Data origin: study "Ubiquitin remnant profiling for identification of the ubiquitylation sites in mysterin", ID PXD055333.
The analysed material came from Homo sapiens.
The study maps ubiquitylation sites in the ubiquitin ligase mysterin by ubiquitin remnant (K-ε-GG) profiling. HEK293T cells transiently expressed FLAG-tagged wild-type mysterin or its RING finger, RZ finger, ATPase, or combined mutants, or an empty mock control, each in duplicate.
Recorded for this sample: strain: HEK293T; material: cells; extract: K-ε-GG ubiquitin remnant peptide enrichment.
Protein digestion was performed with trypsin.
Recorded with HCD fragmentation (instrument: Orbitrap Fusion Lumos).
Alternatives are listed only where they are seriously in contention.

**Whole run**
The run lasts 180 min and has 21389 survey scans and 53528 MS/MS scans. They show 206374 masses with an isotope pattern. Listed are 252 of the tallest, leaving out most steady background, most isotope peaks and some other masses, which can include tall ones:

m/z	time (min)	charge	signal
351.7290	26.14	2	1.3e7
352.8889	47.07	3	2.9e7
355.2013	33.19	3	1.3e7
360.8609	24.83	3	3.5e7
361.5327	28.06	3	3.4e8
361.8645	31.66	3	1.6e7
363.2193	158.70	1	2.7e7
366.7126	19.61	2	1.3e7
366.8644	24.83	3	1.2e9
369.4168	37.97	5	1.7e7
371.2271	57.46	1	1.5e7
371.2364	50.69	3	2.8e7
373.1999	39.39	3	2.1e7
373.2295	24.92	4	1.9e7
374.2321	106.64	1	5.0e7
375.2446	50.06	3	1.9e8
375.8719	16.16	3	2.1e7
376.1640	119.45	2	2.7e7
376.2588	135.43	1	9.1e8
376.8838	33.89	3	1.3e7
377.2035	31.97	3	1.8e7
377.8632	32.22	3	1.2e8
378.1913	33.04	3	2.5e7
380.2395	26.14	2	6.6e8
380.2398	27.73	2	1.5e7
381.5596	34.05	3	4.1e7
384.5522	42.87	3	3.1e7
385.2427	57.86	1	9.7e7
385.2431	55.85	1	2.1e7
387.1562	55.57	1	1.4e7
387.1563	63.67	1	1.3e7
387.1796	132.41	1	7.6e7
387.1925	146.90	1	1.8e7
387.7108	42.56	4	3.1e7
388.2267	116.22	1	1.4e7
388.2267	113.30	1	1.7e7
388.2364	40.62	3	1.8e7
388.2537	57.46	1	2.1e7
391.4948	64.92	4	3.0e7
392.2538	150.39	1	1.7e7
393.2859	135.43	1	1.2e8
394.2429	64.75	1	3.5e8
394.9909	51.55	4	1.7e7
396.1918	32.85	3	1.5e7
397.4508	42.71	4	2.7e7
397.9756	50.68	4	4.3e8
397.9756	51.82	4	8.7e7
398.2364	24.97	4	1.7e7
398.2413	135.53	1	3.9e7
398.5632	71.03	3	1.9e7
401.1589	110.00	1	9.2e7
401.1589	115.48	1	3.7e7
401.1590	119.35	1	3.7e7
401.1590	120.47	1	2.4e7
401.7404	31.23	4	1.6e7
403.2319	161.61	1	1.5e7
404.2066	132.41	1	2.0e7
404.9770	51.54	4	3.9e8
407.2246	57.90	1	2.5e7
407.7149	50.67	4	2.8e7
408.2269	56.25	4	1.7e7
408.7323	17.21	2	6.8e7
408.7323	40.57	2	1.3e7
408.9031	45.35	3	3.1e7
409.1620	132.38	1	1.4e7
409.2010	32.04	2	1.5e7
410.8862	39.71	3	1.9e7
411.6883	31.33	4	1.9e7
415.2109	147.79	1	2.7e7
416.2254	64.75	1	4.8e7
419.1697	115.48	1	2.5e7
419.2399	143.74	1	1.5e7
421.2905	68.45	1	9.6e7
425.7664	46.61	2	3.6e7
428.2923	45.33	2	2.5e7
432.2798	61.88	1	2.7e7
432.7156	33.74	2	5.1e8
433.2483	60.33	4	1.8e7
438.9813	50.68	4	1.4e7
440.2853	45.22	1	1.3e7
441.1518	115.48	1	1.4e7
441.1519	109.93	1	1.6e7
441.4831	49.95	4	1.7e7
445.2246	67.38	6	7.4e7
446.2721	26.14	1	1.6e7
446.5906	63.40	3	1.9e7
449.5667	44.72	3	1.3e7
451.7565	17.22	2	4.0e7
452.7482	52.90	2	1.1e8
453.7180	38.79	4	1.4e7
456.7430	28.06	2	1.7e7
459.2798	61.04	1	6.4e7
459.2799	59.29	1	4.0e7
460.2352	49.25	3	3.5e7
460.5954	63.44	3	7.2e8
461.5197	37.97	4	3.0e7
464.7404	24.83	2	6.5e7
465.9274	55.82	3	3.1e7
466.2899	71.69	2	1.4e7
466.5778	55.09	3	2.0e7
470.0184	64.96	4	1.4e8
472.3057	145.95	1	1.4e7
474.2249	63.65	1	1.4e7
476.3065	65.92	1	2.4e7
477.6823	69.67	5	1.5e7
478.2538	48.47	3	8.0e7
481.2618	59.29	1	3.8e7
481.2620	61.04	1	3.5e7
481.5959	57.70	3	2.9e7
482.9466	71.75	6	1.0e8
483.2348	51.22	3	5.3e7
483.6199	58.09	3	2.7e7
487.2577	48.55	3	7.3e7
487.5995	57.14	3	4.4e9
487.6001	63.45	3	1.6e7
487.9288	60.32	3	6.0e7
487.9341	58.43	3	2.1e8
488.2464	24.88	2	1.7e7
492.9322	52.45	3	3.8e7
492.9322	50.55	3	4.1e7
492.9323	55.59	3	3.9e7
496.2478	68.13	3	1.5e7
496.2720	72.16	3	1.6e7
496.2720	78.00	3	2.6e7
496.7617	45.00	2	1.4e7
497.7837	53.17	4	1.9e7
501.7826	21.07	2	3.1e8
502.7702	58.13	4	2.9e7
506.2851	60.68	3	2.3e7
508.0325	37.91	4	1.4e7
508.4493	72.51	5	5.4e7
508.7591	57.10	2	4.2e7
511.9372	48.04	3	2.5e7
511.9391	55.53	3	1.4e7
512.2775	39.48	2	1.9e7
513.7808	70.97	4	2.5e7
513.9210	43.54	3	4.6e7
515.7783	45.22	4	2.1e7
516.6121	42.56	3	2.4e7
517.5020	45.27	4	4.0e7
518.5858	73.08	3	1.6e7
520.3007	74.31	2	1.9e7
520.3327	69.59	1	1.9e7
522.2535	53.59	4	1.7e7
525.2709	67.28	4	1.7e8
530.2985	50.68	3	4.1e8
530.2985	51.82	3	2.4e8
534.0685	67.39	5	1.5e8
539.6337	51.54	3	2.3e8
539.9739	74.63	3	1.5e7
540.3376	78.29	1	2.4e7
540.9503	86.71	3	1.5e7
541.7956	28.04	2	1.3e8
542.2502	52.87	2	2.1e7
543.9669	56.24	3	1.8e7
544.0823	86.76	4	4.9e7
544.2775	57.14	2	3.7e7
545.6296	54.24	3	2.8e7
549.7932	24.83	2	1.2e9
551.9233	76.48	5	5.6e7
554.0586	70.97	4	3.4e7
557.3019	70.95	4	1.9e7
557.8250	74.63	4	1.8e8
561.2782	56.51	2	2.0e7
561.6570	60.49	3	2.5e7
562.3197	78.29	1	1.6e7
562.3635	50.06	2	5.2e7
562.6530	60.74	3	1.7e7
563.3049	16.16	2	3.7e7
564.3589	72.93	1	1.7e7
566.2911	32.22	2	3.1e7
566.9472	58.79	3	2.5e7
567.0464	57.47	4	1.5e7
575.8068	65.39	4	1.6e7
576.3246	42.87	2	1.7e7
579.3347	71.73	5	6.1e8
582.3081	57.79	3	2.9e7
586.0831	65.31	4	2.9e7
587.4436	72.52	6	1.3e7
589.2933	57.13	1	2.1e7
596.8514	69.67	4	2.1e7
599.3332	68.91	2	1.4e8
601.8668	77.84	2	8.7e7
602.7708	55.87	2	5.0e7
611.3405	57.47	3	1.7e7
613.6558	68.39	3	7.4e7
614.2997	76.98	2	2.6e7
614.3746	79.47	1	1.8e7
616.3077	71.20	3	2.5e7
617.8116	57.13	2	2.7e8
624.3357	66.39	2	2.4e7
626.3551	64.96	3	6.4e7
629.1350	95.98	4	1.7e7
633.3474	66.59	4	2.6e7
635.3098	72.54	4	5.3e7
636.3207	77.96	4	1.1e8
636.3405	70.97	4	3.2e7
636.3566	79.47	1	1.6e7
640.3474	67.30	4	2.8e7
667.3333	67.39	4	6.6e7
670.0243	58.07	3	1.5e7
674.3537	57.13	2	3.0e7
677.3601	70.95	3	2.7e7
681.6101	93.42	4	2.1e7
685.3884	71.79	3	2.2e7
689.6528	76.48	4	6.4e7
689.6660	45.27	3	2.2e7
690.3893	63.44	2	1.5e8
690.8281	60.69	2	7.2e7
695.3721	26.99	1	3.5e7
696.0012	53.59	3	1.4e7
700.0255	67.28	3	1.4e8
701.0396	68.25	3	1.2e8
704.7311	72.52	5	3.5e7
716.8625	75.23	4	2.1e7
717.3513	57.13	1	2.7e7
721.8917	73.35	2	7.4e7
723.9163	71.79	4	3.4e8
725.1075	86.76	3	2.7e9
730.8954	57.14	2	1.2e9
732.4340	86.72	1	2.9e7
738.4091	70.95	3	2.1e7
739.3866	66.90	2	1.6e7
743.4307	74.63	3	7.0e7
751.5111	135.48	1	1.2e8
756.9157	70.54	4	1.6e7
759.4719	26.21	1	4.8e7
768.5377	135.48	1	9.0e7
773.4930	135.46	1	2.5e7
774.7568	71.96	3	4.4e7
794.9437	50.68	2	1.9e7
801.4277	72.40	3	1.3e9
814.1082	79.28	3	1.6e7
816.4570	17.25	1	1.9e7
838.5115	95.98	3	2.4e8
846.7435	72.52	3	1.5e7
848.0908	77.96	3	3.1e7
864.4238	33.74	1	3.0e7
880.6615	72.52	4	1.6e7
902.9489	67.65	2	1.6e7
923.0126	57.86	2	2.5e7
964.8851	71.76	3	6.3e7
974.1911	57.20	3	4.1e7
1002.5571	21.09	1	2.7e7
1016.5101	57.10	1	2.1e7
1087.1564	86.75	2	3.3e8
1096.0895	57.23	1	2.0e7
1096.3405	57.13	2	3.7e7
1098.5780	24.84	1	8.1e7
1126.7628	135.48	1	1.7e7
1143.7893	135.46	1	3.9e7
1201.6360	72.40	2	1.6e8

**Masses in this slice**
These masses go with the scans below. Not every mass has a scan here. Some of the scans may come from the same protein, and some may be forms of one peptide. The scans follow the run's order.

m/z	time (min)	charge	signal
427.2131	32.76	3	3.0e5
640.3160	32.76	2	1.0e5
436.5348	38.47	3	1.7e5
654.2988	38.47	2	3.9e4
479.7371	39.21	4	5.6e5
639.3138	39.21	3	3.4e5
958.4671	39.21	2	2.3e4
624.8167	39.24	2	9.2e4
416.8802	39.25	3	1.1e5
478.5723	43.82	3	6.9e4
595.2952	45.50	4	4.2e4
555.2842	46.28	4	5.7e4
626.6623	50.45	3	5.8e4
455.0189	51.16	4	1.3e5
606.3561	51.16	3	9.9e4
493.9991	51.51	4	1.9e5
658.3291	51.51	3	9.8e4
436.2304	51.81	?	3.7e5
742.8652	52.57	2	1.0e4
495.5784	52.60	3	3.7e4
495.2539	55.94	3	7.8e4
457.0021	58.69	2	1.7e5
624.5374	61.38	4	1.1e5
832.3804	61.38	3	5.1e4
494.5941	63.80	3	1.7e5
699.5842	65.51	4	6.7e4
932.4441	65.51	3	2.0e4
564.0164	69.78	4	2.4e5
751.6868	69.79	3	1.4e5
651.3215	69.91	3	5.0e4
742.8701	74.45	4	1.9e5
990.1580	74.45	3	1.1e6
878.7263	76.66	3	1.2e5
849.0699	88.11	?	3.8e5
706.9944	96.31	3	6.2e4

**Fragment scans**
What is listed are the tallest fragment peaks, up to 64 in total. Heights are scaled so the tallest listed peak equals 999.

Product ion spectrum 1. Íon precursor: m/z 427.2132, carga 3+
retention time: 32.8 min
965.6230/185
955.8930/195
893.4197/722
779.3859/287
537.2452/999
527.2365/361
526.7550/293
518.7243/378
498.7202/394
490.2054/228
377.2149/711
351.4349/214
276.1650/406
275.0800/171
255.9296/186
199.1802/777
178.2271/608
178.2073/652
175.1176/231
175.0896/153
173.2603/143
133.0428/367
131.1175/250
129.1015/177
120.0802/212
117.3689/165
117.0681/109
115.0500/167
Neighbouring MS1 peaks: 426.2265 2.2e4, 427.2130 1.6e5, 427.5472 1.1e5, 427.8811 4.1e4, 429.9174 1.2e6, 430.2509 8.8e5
Interpreted peaks: 175.1176 = y1 | 276.1650 = y2 | 377.2149 = y3 | 537.2452 = y4 | 779.3859 = y5 | 893.4197 = y6 | 527.2365 = y7 2+ | 518.7243 = y7-NH3 2+ | 199.1802 = a2 | 275.0800 = int C[Carbamidomethyl]N | 133.0428 = C(cam) immonium
What it could be:
- ILC[Carbamidomethyl]NK[GG]C[Carbamidomethyl]TTR (confident)
From: Four and a half LIM domains protein 1 (FHL1, Q13642)

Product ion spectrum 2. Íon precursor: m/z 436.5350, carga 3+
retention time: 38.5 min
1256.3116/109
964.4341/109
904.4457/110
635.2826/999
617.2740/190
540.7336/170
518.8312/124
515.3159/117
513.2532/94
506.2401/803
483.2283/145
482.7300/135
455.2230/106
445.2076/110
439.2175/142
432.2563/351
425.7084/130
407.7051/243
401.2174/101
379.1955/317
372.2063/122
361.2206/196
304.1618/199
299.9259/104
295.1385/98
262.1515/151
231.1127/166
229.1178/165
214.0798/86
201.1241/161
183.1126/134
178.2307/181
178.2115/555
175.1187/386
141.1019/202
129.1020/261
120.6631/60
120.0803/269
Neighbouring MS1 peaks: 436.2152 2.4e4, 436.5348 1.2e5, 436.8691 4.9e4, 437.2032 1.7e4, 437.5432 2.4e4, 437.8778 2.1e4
Interpreted peaks: 175.1187 = y1 | 304.1618 = y2 | 506.2401 = y4 | 635.2826 = y5 | 439.2175 = y6 2+ | 482.7300 = y7 2+ | 229.1178 = b2 | 617.2740 = y5-H2O | 201.1241 = a2 | 445.2076 = int DSK[GG] | 483.2283 = y7 2+ isotope
What it could be:
- IDDSK[GG]EAMER (confident)
From: Transformer-2 protein homolog alpha (TRA2A, Q13595)

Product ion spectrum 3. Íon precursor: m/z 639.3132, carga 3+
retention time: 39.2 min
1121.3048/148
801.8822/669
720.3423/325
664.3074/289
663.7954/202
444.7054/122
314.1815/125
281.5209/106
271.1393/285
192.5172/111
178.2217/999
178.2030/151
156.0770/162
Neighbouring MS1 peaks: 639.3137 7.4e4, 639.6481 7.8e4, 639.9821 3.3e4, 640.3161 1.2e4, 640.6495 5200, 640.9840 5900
Interpreted peaks: 156.0770 = y1 | 663.7954 = y13 2+ | 720.3423 = y14 2+ | 801.8822 = y15 2+ | 314.1815 = b2
What it could be:
- AK[GG]YLATSQPRPDSSGSH (fairly confident)
From: Protein tweety homolog 3 (TTYH3, Q9C0H2)

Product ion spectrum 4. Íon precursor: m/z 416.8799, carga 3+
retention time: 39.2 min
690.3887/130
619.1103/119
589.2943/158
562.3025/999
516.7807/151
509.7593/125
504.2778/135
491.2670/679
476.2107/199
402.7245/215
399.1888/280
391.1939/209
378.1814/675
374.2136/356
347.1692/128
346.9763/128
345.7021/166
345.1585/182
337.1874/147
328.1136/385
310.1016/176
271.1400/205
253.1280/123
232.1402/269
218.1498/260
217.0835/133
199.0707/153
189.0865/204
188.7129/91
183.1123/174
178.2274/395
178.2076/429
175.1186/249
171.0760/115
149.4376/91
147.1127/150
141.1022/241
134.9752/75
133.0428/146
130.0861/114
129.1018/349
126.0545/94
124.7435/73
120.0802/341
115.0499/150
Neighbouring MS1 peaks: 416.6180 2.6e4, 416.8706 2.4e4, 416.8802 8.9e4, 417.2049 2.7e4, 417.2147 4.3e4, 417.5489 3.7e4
Interpreted peaks: 147.1127 = y1 | 218.1498 = y2 | 378.1814 = y3 | 491.2670 = y4 | 562.3025 = y5 | 402.7245 = y6 2+ | 516.7807 = y8 2+ | 217.0835 = b2 | 129.1018 = y1-H2O | 130.0861 = y1-NH3 | 199.0707 = b2-H2O | 328.1136 = b3-H2O | 189.0865 = a2 | 345.1585 = int ALC[Carbamidomethyl] | 133.0428 = C(cam) immonium
What it could be:
- ESEVK[GG]ALC[Carbamidomethyl]AK (confident)
From: Serine/threonine-protein phosphatase 4 catalytic subunit (PPP4C, P60510)

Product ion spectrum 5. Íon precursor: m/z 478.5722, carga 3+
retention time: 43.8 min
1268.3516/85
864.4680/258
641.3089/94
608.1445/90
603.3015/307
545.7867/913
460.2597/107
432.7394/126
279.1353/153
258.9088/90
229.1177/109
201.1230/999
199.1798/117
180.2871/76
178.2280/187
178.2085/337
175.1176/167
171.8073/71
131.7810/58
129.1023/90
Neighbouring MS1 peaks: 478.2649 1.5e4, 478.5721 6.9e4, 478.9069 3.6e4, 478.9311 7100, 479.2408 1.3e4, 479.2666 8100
Interpreted peaks: 175.1176 = y1 | 864.4680 = y6 | 432.7394 = y6 2+ | 545.7867 = y8 2+ | 603.3015 = y9 2+ | 229.1177 = b2 | 201.1230 = a2
What it could be:
- DIDPEGK[GG]KFDR (tentative)
- DIDPEGKK[GG]FDR (doubtful)
These differ only in where the modification sits.
From: DNA-directed RNA polymerases I, II, and III subunit RPABC3 (POLR2H, P52434)

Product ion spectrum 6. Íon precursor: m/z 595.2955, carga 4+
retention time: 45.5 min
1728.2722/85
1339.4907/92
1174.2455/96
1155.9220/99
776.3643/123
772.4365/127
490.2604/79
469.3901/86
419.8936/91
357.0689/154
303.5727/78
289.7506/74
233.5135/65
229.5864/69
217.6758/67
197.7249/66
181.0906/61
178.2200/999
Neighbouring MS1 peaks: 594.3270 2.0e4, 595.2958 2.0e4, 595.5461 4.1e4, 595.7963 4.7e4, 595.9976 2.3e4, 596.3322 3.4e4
Interpreted peaks: 490.2604 = y8 2+ | 776.3643 = y13 2+
What it could be:
- LNQQK[GG]TAEEENPEHVEIQK (tentative)
From: U3 small nucleolar ribonucleoprotein protein MPP10 (MPHOSPH10, O00566), if the peptide is right

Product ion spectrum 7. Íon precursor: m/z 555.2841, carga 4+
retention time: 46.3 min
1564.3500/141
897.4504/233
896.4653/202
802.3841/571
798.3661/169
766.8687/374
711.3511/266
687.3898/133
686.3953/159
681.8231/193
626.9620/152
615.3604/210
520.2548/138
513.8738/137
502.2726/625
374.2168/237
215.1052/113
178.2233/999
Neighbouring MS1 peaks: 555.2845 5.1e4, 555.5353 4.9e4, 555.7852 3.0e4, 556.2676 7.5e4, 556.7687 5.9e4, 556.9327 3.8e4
Interpreted peaks: 374.2168 = y3 | 502.2726 = y4 | 615.3604 = y5 | 686.3953 = y6 | 766.8687 = b12 2+ | 802.3841 = b13 2+
What it could be:
- LQHLK[GG]ESHEMGQALQQAR (tentative)
From: Sperm-associated antigen 5 (SPAG5, Q96R06), if the peptide is right

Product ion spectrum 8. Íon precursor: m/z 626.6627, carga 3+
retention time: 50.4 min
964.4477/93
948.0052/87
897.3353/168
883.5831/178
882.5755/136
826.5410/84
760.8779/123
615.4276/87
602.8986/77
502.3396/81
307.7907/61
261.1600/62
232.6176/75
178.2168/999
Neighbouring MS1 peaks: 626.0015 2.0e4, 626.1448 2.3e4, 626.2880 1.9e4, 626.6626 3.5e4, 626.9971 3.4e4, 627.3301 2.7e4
Interpreted peaks: 502.3396 = y3 | 615.4276 = y4 | 882.5755 = y7 | 897.3353 = b8
What it could be:
- HNEETGDNVGPLIIK[GG]K (fairly confident)
From: CDGSH iron-sulfur domain-containing protein 1 (CISD1, Q9NZ45)

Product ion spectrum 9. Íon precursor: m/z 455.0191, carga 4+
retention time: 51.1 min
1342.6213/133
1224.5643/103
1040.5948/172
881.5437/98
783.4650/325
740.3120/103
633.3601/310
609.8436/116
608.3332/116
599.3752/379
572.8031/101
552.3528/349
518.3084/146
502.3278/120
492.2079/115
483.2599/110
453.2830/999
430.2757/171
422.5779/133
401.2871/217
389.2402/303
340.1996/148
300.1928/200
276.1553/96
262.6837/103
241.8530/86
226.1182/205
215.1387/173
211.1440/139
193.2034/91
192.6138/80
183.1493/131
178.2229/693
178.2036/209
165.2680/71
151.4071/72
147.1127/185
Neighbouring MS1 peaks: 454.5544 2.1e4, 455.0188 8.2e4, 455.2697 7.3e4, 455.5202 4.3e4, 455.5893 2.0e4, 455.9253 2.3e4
Interpreted peaks: 147.1127 = y1 | 276.1553 = y2 | 389.2402 = y3 | 502.3278 = y4 | 599.3752 = y5 | 300.1928 = y5 2+ | 783.4650 = y7 | 1040.5948 = y9 | 633.3601 = y11 2+ | 422.5779 = y11 3+ | 340.1996 = b2 | 453.2830 = b3 | 552.3528 = b4 | 609.8436 = b10 2+ | 183.1493 = int PI-CO | 211.1440 = int PI | 226.1182 = int PQ | 483.2599 = int PQKE
What it could be:
- K[GG]PIVPQKEPSPLLEK (confident)
From: Protein polybromo-1 (PBRM1, Q86U86)

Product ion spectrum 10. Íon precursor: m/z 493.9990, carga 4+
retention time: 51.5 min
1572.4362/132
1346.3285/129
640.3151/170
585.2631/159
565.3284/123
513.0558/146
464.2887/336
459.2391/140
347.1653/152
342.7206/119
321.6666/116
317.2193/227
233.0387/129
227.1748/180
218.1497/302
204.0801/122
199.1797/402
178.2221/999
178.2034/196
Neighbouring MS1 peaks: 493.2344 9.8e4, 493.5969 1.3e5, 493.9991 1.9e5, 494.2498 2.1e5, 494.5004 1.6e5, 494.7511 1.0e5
Interpreted peaks: 218.1497 = y2 | 317.2193 = y3 | 464.2887 = y4 | 565.3284 = y5 | 640.3151 = b10 2+ | 204.0801 = a2
What it could be:
- C[Carbamidomethyl]AK[GG]C[Carbamidomethyl]LHPLANETFVAK (fairly confident)
From: Four and a half LIM domains protein 1 (FHL1, Q13642)

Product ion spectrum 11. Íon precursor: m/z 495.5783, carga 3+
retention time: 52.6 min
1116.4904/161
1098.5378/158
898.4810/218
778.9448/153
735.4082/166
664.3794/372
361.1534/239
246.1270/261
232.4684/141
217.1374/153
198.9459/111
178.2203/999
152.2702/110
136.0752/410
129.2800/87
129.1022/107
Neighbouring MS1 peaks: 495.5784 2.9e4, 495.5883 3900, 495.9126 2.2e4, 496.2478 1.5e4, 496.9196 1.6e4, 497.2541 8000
Interpreted peaks: 664.3794 = y5 | 735.4082 = y6 | 898.4810 = y7 | 361.1534 = b3 | 129.1022 = y1-H2O | 246.1270 = a2 | 136.0752 = Y immonium
What it could be:
- C[Carbamidomethyl]LSPEYAGK[GG]AFK (fairly confident)
From: Inner nuclear membrane protein Man1 (LEMD3, Q9Y2U8)

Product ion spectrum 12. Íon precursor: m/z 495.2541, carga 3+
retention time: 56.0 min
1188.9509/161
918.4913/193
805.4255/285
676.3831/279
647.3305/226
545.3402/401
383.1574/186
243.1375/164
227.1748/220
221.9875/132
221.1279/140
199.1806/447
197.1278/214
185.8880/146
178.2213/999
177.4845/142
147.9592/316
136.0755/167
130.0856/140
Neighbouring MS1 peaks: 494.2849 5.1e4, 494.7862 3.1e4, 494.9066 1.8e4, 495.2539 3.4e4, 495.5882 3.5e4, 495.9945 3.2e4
Interpreted peaks: 545.3402 = y4 | 676.3831 = y5 | 805.4255 = y6 | 918.4913 = y7 | 130.0856 = y1-NH3
What it could be:
- ESTTFIEMGK[GG]VK (fairly confident)
- ESTTFIEMGKVK[GG] (doubtful)
These differ only in where the modification sits.
From: Phosphatidylinositol N-acetylglucosaminyltransferase subunit H (PIGH, Q14442)

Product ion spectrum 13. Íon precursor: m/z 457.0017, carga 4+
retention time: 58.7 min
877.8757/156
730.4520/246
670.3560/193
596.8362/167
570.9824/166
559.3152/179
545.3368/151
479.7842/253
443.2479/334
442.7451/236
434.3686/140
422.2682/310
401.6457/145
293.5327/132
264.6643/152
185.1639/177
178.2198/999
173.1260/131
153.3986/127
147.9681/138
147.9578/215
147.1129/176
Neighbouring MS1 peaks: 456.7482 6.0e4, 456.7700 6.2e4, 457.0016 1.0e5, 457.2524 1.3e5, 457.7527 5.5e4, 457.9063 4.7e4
Interpreted peaks: 147.1129 = y1 | 545.3368 = y5 | 730.4520 = y7 | 422.2682 = y8 2+ | 479.7842 = y9 2+ | 596.8362 = y11 2+ | 670.3560 = y12 2+
What it could be:
- KDK[GG]FSFDLGKGEVIK (tentative)
- K[GG]DKFSFDLGKGEVIK (tentative)
These differ only in where the modification sits.
From: Peptidyl-prolyl cis-trans isomerase FKBP4 (FKBP4, Q02790)

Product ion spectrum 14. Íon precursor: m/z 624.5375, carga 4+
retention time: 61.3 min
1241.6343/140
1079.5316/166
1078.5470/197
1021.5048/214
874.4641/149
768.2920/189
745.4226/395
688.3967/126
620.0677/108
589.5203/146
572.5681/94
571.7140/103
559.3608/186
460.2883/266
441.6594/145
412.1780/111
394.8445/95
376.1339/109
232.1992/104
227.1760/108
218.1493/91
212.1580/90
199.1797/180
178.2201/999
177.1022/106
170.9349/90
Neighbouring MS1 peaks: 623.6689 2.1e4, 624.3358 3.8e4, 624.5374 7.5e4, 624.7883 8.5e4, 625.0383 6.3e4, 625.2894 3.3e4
Interpreted peaks: 218.1493 = y2 | 460.2883 = y3 | 559.3608 = y4 | 688.3967 = y5 | 745.4226 = y6 | 874.4641 = y7 | 1078.5470 = y9 | 1241.6343 = y10 | 768.2920 = b7 | 376.1339 = b7-NH3 2+ | 441.6594 = b8-NH3 2+
What it could be:
- GNHETDNMNQIYGFEGEVK[GG]AK (fairly confident)
From: Serine/threonine-protein phosphatase 5 (PPP5C, P53041)

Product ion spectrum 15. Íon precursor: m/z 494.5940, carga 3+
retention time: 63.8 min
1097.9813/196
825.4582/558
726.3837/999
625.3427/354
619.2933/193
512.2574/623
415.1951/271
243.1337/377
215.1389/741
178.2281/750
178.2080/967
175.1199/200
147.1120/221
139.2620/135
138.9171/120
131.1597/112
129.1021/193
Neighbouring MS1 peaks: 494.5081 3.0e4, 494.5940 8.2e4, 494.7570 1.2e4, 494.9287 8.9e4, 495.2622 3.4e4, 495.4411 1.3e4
Interpreted peaks: 147.1120 = y1 | 512.2574 = y4 | 625.3427 = y5 | 726.3837 = y6 | 825.4582 = y7 | 243.1337 = b2 | 129.1021 = y1-H2O | 215.1389 = a2 | 415.1951 = int DGK[GG]
What it could be:
- LEDGK[GG]VTISFMK (confident)
From: Serine/threonine-protein phosphatase 5 (PPP5C, P53041)

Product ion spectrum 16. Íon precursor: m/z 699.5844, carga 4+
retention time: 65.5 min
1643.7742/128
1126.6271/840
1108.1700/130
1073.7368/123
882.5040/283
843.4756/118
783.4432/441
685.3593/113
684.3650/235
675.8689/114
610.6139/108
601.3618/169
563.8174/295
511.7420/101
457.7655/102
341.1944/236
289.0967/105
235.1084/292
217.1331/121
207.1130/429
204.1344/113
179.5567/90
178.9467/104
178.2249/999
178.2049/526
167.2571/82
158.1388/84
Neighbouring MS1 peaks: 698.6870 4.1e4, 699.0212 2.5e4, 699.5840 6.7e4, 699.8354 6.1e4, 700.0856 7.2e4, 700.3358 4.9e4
Interpreted peaks: 204.1344 = y2 | 341.1944 = y3 | 684.3650 = y6 | 783.4432 = y7 | 882.5040 = y8 | 1126.6271 = y10 | 563.8174 = y10 2+ | 235.1084 = b2 | 207.1130 = a2 | 289.0967 = int C[Carbamidomethyl]Q
What it could be:
- YATTGK[GG]C[Carbamidomethyl]ELENC[Carbamidomethyl]QPFVVETLHGK (fairly confident)
From: Amidophosphoribosyltransferase (PPAT, Q06203)

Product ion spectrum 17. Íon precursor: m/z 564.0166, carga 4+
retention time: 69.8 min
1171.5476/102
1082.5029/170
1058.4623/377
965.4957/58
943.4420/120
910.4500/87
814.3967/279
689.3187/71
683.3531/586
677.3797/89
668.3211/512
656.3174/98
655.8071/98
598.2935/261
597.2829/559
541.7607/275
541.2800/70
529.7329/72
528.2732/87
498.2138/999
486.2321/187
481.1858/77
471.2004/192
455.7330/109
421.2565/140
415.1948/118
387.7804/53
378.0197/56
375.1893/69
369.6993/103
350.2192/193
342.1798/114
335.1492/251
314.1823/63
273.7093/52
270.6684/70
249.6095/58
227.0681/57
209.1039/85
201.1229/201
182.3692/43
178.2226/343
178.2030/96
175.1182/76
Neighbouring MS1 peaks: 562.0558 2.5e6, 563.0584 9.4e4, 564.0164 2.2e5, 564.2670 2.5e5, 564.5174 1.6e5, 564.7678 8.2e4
Interpreted peaks: 175.1182 = y1 | 335.1492 = y2 | 498.2138 = y3 | 249.6095 = y3 2+ | 597.2829 = y4 | 668.3211 = y5 | 910.4500 = y6 | 455.7330 = y6 2+ | 1082.5029 = y8 | 541.7607 = y8 2+ | 598.2935 = y9 2+ | 655.8071 = y10 2+ | 350.2192 = b3 | 421.2565 = b4 | 683.3531 = b6 | 342.1798 = b6 2+ | 814.3967 = b7 | 943.4420 = b8 | 1058.4623 = b9 | 529.7329 = b9 2+ | 1171.5476 = b10 | 481.1858 = y3-NH3 | 209.1039 = int HA | 314.1823 = int K[GG]A | 415.1948 = int GDK[GG] | 471.2004 = int HAFD | 486.2321 = int GDK[GG]A
What it could be:
- IVHAFDMEDLGDK[GG]AVYC[Carbamidomethyl]R (confident)
From: CDGSH iron-sulfur domain-containing protein 1 (CISD1, Q9NZ45)

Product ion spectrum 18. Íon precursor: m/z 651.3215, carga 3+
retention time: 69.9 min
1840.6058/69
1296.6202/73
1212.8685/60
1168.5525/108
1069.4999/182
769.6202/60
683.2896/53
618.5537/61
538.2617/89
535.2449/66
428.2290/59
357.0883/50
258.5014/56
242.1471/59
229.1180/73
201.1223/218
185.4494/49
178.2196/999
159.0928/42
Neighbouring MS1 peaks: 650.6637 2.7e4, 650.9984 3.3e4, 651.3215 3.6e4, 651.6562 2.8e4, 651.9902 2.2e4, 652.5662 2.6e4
Interpreted peaks: 538.2617 = y4 | 1069.4999 = y8 | 535.2449 = y8 2+ | 1168.5525 = y9 | 1296.6202 = y10 | 229.1180 = b2 | 201.1223 = a2 | 428.2290 = int LQW | 159.0928 = W immonium
What it could be:
- DLQWIQVSDSK[GG]EAYR (fairly confident)
From: Kinesin-like protein KIF20B (KIF20B, Q96Q89)

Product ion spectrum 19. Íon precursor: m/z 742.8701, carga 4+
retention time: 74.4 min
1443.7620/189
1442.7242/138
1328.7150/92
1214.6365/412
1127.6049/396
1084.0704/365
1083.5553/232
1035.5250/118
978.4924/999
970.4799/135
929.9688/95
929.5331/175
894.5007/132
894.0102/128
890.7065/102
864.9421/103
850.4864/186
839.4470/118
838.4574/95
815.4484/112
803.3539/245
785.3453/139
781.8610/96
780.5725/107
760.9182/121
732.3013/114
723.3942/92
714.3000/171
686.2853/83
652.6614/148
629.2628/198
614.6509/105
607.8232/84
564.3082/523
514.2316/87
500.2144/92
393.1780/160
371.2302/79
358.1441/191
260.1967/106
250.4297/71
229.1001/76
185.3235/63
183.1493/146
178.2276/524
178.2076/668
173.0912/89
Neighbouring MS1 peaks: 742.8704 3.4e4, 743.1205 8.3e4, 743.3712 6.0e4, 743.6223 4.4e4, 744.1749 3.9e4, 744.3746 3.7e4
Interpreted peaks: 260.1967 = y2 | 1127.6049 = y9 | 564.3082 = y9 2+ | 1214.6365 = y10 | 607.8232 = y10 2+ | 929.9688 = y16 2+ | 978.4924 = y17 2+ | 652.6614 = y17 3+ | 1083.5553 = y19 2+ | 173.0912 = b2 | 803.3539 = b9 | 714.3000 = b8-H2O | 785.3453 = b9-H2O | 229.1001 = int PM | 358.1441 = int PME | 514.2316 = int PMEGV | 629.2628 = int PMEGVD
What it could be:
- ATESGAQSAPLPMEGVDISPK[GG]QDEGVLK (fairly confident)
From: Peptidyl-prolyl cis-trans isomerase FKBP4 (FKBP4, Q02790)

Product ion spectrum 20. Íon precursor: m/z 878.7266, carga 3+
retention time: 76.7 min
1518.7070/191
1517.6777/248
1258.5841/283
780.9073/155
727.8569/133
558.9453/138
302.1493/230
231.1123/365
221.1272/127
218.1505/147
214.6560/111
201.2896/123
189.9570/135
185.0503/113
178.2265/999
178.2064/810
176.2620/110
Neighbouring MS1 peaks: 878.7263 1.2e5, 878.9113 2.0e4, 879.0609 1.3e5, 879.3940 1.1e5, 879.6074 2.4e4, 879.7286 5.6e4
Interpreted peaks: 218.1505 = y2 | 1258.5841 = y9 | 1517.6777 = y11 | 231.1123 = b2-H2O | 302.1493 = b3-H2O | 221.1272 = a2
What it could be:
- FTAVEDQYYC[Carbamidomethyl]VDC[Carbamidomethyl]YK[GG]NFVAK (tentative)
From: Four and a half LIM domains protein 1 (FHL1, Q13642), if the peptide is right

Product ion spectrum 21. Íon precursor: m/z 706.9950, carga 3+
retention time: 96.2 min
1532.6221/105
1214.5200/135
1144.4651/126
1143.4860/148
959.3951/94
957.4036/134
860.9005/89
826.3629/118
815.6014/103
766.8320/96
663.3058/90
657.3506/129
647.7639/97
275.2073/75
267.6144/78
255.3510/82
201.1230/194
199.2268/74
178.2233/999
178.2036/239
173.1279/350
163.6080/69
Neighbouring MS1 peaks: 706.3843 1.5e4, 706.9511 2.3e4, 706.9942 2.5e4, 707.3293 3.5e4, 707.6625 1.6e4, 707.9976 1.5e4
Interpreted peaks: 663.3058 = y5 | 826.3629 = y6 | 957.4036 = y7 | 1143.4860 = y8 | 1214.5200 = y9 | 766.8320 = y12 2+ | 201.1230 = b2 | 173.1279 = a2
What it could be:
- SLVTWGNFAWMYYHMGR (fairly confident)
From: Antiviral innate immune response effector IFIT1 (IFIT1, P09914)

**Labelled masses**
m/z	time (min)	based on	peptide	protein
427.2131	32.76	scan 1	ILC[Carbamidomethyl]NK[GG]C[Carbamidomethyl]TTR	FHL1
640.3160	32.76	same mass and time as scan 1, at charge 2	ILC[Carbamidomethyl]NK[GG]C[Carbamidomethyl]TTR	FHL1
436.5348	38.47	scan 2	IDDSK[GG]EAMER	TRA2A
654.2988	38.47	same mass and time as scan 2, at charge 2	IDDSK[GG]EAMER	TRA2A
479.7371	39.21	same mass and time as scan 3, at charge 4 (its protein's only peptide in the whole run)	AK[GG]YLATSQPRPDSSGSH	TTYH3 (rests on one peptide)
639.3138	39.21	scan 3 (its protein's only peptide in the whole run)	AK[GG]YLATSQPRPDSSGSH	TTYH3 (rests on one peptide)
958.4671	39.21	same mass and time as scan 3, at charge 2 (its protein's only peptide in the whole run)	AK[GG]YLATSQPRPDSSGSH	TTYH3 (rests on one peptide)
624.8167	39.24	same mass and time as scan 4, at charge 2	ESEVK[GG]ALC[Carbamidomethyl]AK	PPP4C
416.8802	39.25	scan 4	ESEVK[GG]ALC[Carbamidomethyl]AK	PPP4C
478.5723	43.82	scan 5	DIDPEGK[GG]KFDR (site uncertain)	POLR2H
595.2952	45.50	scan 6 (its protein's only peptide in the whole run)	LNQQK[GG]TAEEENPEHVEIQK (uncertain)	MPHOSPH10, if the peptide is right (rests on one peptide)
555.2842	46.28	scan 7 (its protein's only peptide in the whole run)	LQHLK[GG]ESHEMGQALQQAR (uncertain)	SPAG5, if the peptide is right (rests on one peptide)
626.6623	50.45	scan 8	HNEETGDNVGPLIIK[GG]K	CISD1
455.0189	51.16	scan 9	K[GG]PIVPQKEPSPLLEK	PBRM1
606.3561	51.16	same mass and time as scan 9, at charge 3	K[GG]PIVPQKEPSPLLEK	PBRM1
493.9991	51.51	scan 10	C[Carbamidomethyl]AK[GG]C[Carbamidomethyl]LHPLANETFVAK	FHL1
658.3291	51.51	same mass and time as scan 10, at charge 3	C[Carbamidomethyl]AK[GG]C[Carbamidomethyl]LHPLANETFVAK	FHL1
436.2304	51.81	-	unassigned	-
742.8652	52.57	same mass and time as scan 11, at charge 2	C[Carbamidomethyl]LSPEYAGK[GG]AFK	LEMD3
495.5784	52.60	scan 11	C[Carbamidomethyl]LSPEYAGK[GG]AFK	LEMD3
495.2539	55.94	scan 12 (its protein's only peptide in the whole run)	ESTTFIEMGK[GG]VK (site uncertain)	PIGH (rests on one peptide)
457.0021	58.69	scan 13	KDK[GG]FSFDLGKGEVIK (site uncertain)	FKBP4
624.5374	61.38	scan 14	GNHETDNMNQIYGFEGEVK[GG]AK	PPP5C
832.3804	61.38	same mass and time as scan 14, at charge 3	GNHETDNMNQIYGFEGEVK[GG]AK	PPP5C
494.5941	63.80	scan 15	LEDGK[GG]VTISFMK	PPP5C
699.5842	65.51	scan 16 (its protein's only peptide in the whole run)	YATTGK[GG]C[Carbamidomethyl]ELENC[Carbamidomethyl]QPFVVETLHGK	PPAT (rests on one peptide)
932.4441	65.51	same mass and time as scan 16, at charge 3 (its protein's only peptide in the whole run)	YATTGK[GG]C[Carbamidomethyl]ELENC[Carbamidomethyl]QPFVVETLHGK	PPAT (rests on one peptide)
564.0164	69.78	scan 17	IVHAFDMEDLGDK[GG]AVYC[Carbamidomethyl]R	CISD1
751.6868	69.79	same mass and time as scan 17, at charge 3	IVHAFDMEDLGDK[GG]AVYC[Carbamidomethyl]R	CISD1
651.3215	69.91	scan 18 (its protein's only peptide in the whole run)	DLQWIQVSDSK[GG]EAYR	KIF20B (rests on one peptide)
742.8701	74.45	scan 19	ATESGAQSAPLPMEGVDISPK[GG]QDEGVLK	FKBP4
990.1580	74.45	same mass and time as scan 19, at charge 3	ATESGAQSAPLPMEGVDISPK[GG]QDEGVLK	FKBP4
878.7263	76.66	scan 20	FTAVEDQYYC[Carbamidomethyl]VDC[Carbamidomethyl]YK[GG]NFVAK (uncertain)	FHL1, if the peptide is right
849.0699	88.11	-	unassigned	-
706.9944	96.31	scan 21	SLVTWGNFAWMYYHMGR	IFIT1

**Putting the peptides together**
- Scans 1 and 10: 2 peptides of Four and a half LIM domains protein 1 (FHL1, Q13642). These scans cover residues 68-83 and 87-95 of its 323 residues. Scan 20 may belong here too.
- Scans 8 and 17: 2 peptides of CDGSH iron-sulfur domain-containing protein 1 (CISD1, Q9NZ45). These scans cover residues 56-73 and 90-105 of its 108 residues.
- Scans 13 and 19: 2 peptides of Peptidyl-prolyl cis-trans isomerase FKBP4 (FKBP4, Q02790). These scans cover residues 8-35 and 74-88 of its 459 residues.
- Scans 14 and 15: 2 peptides of Serine/threonine-protein phosphatase 5 (PPP5C, P53041). These scans cover residues 181-192 and 302-322 of its 499 residues.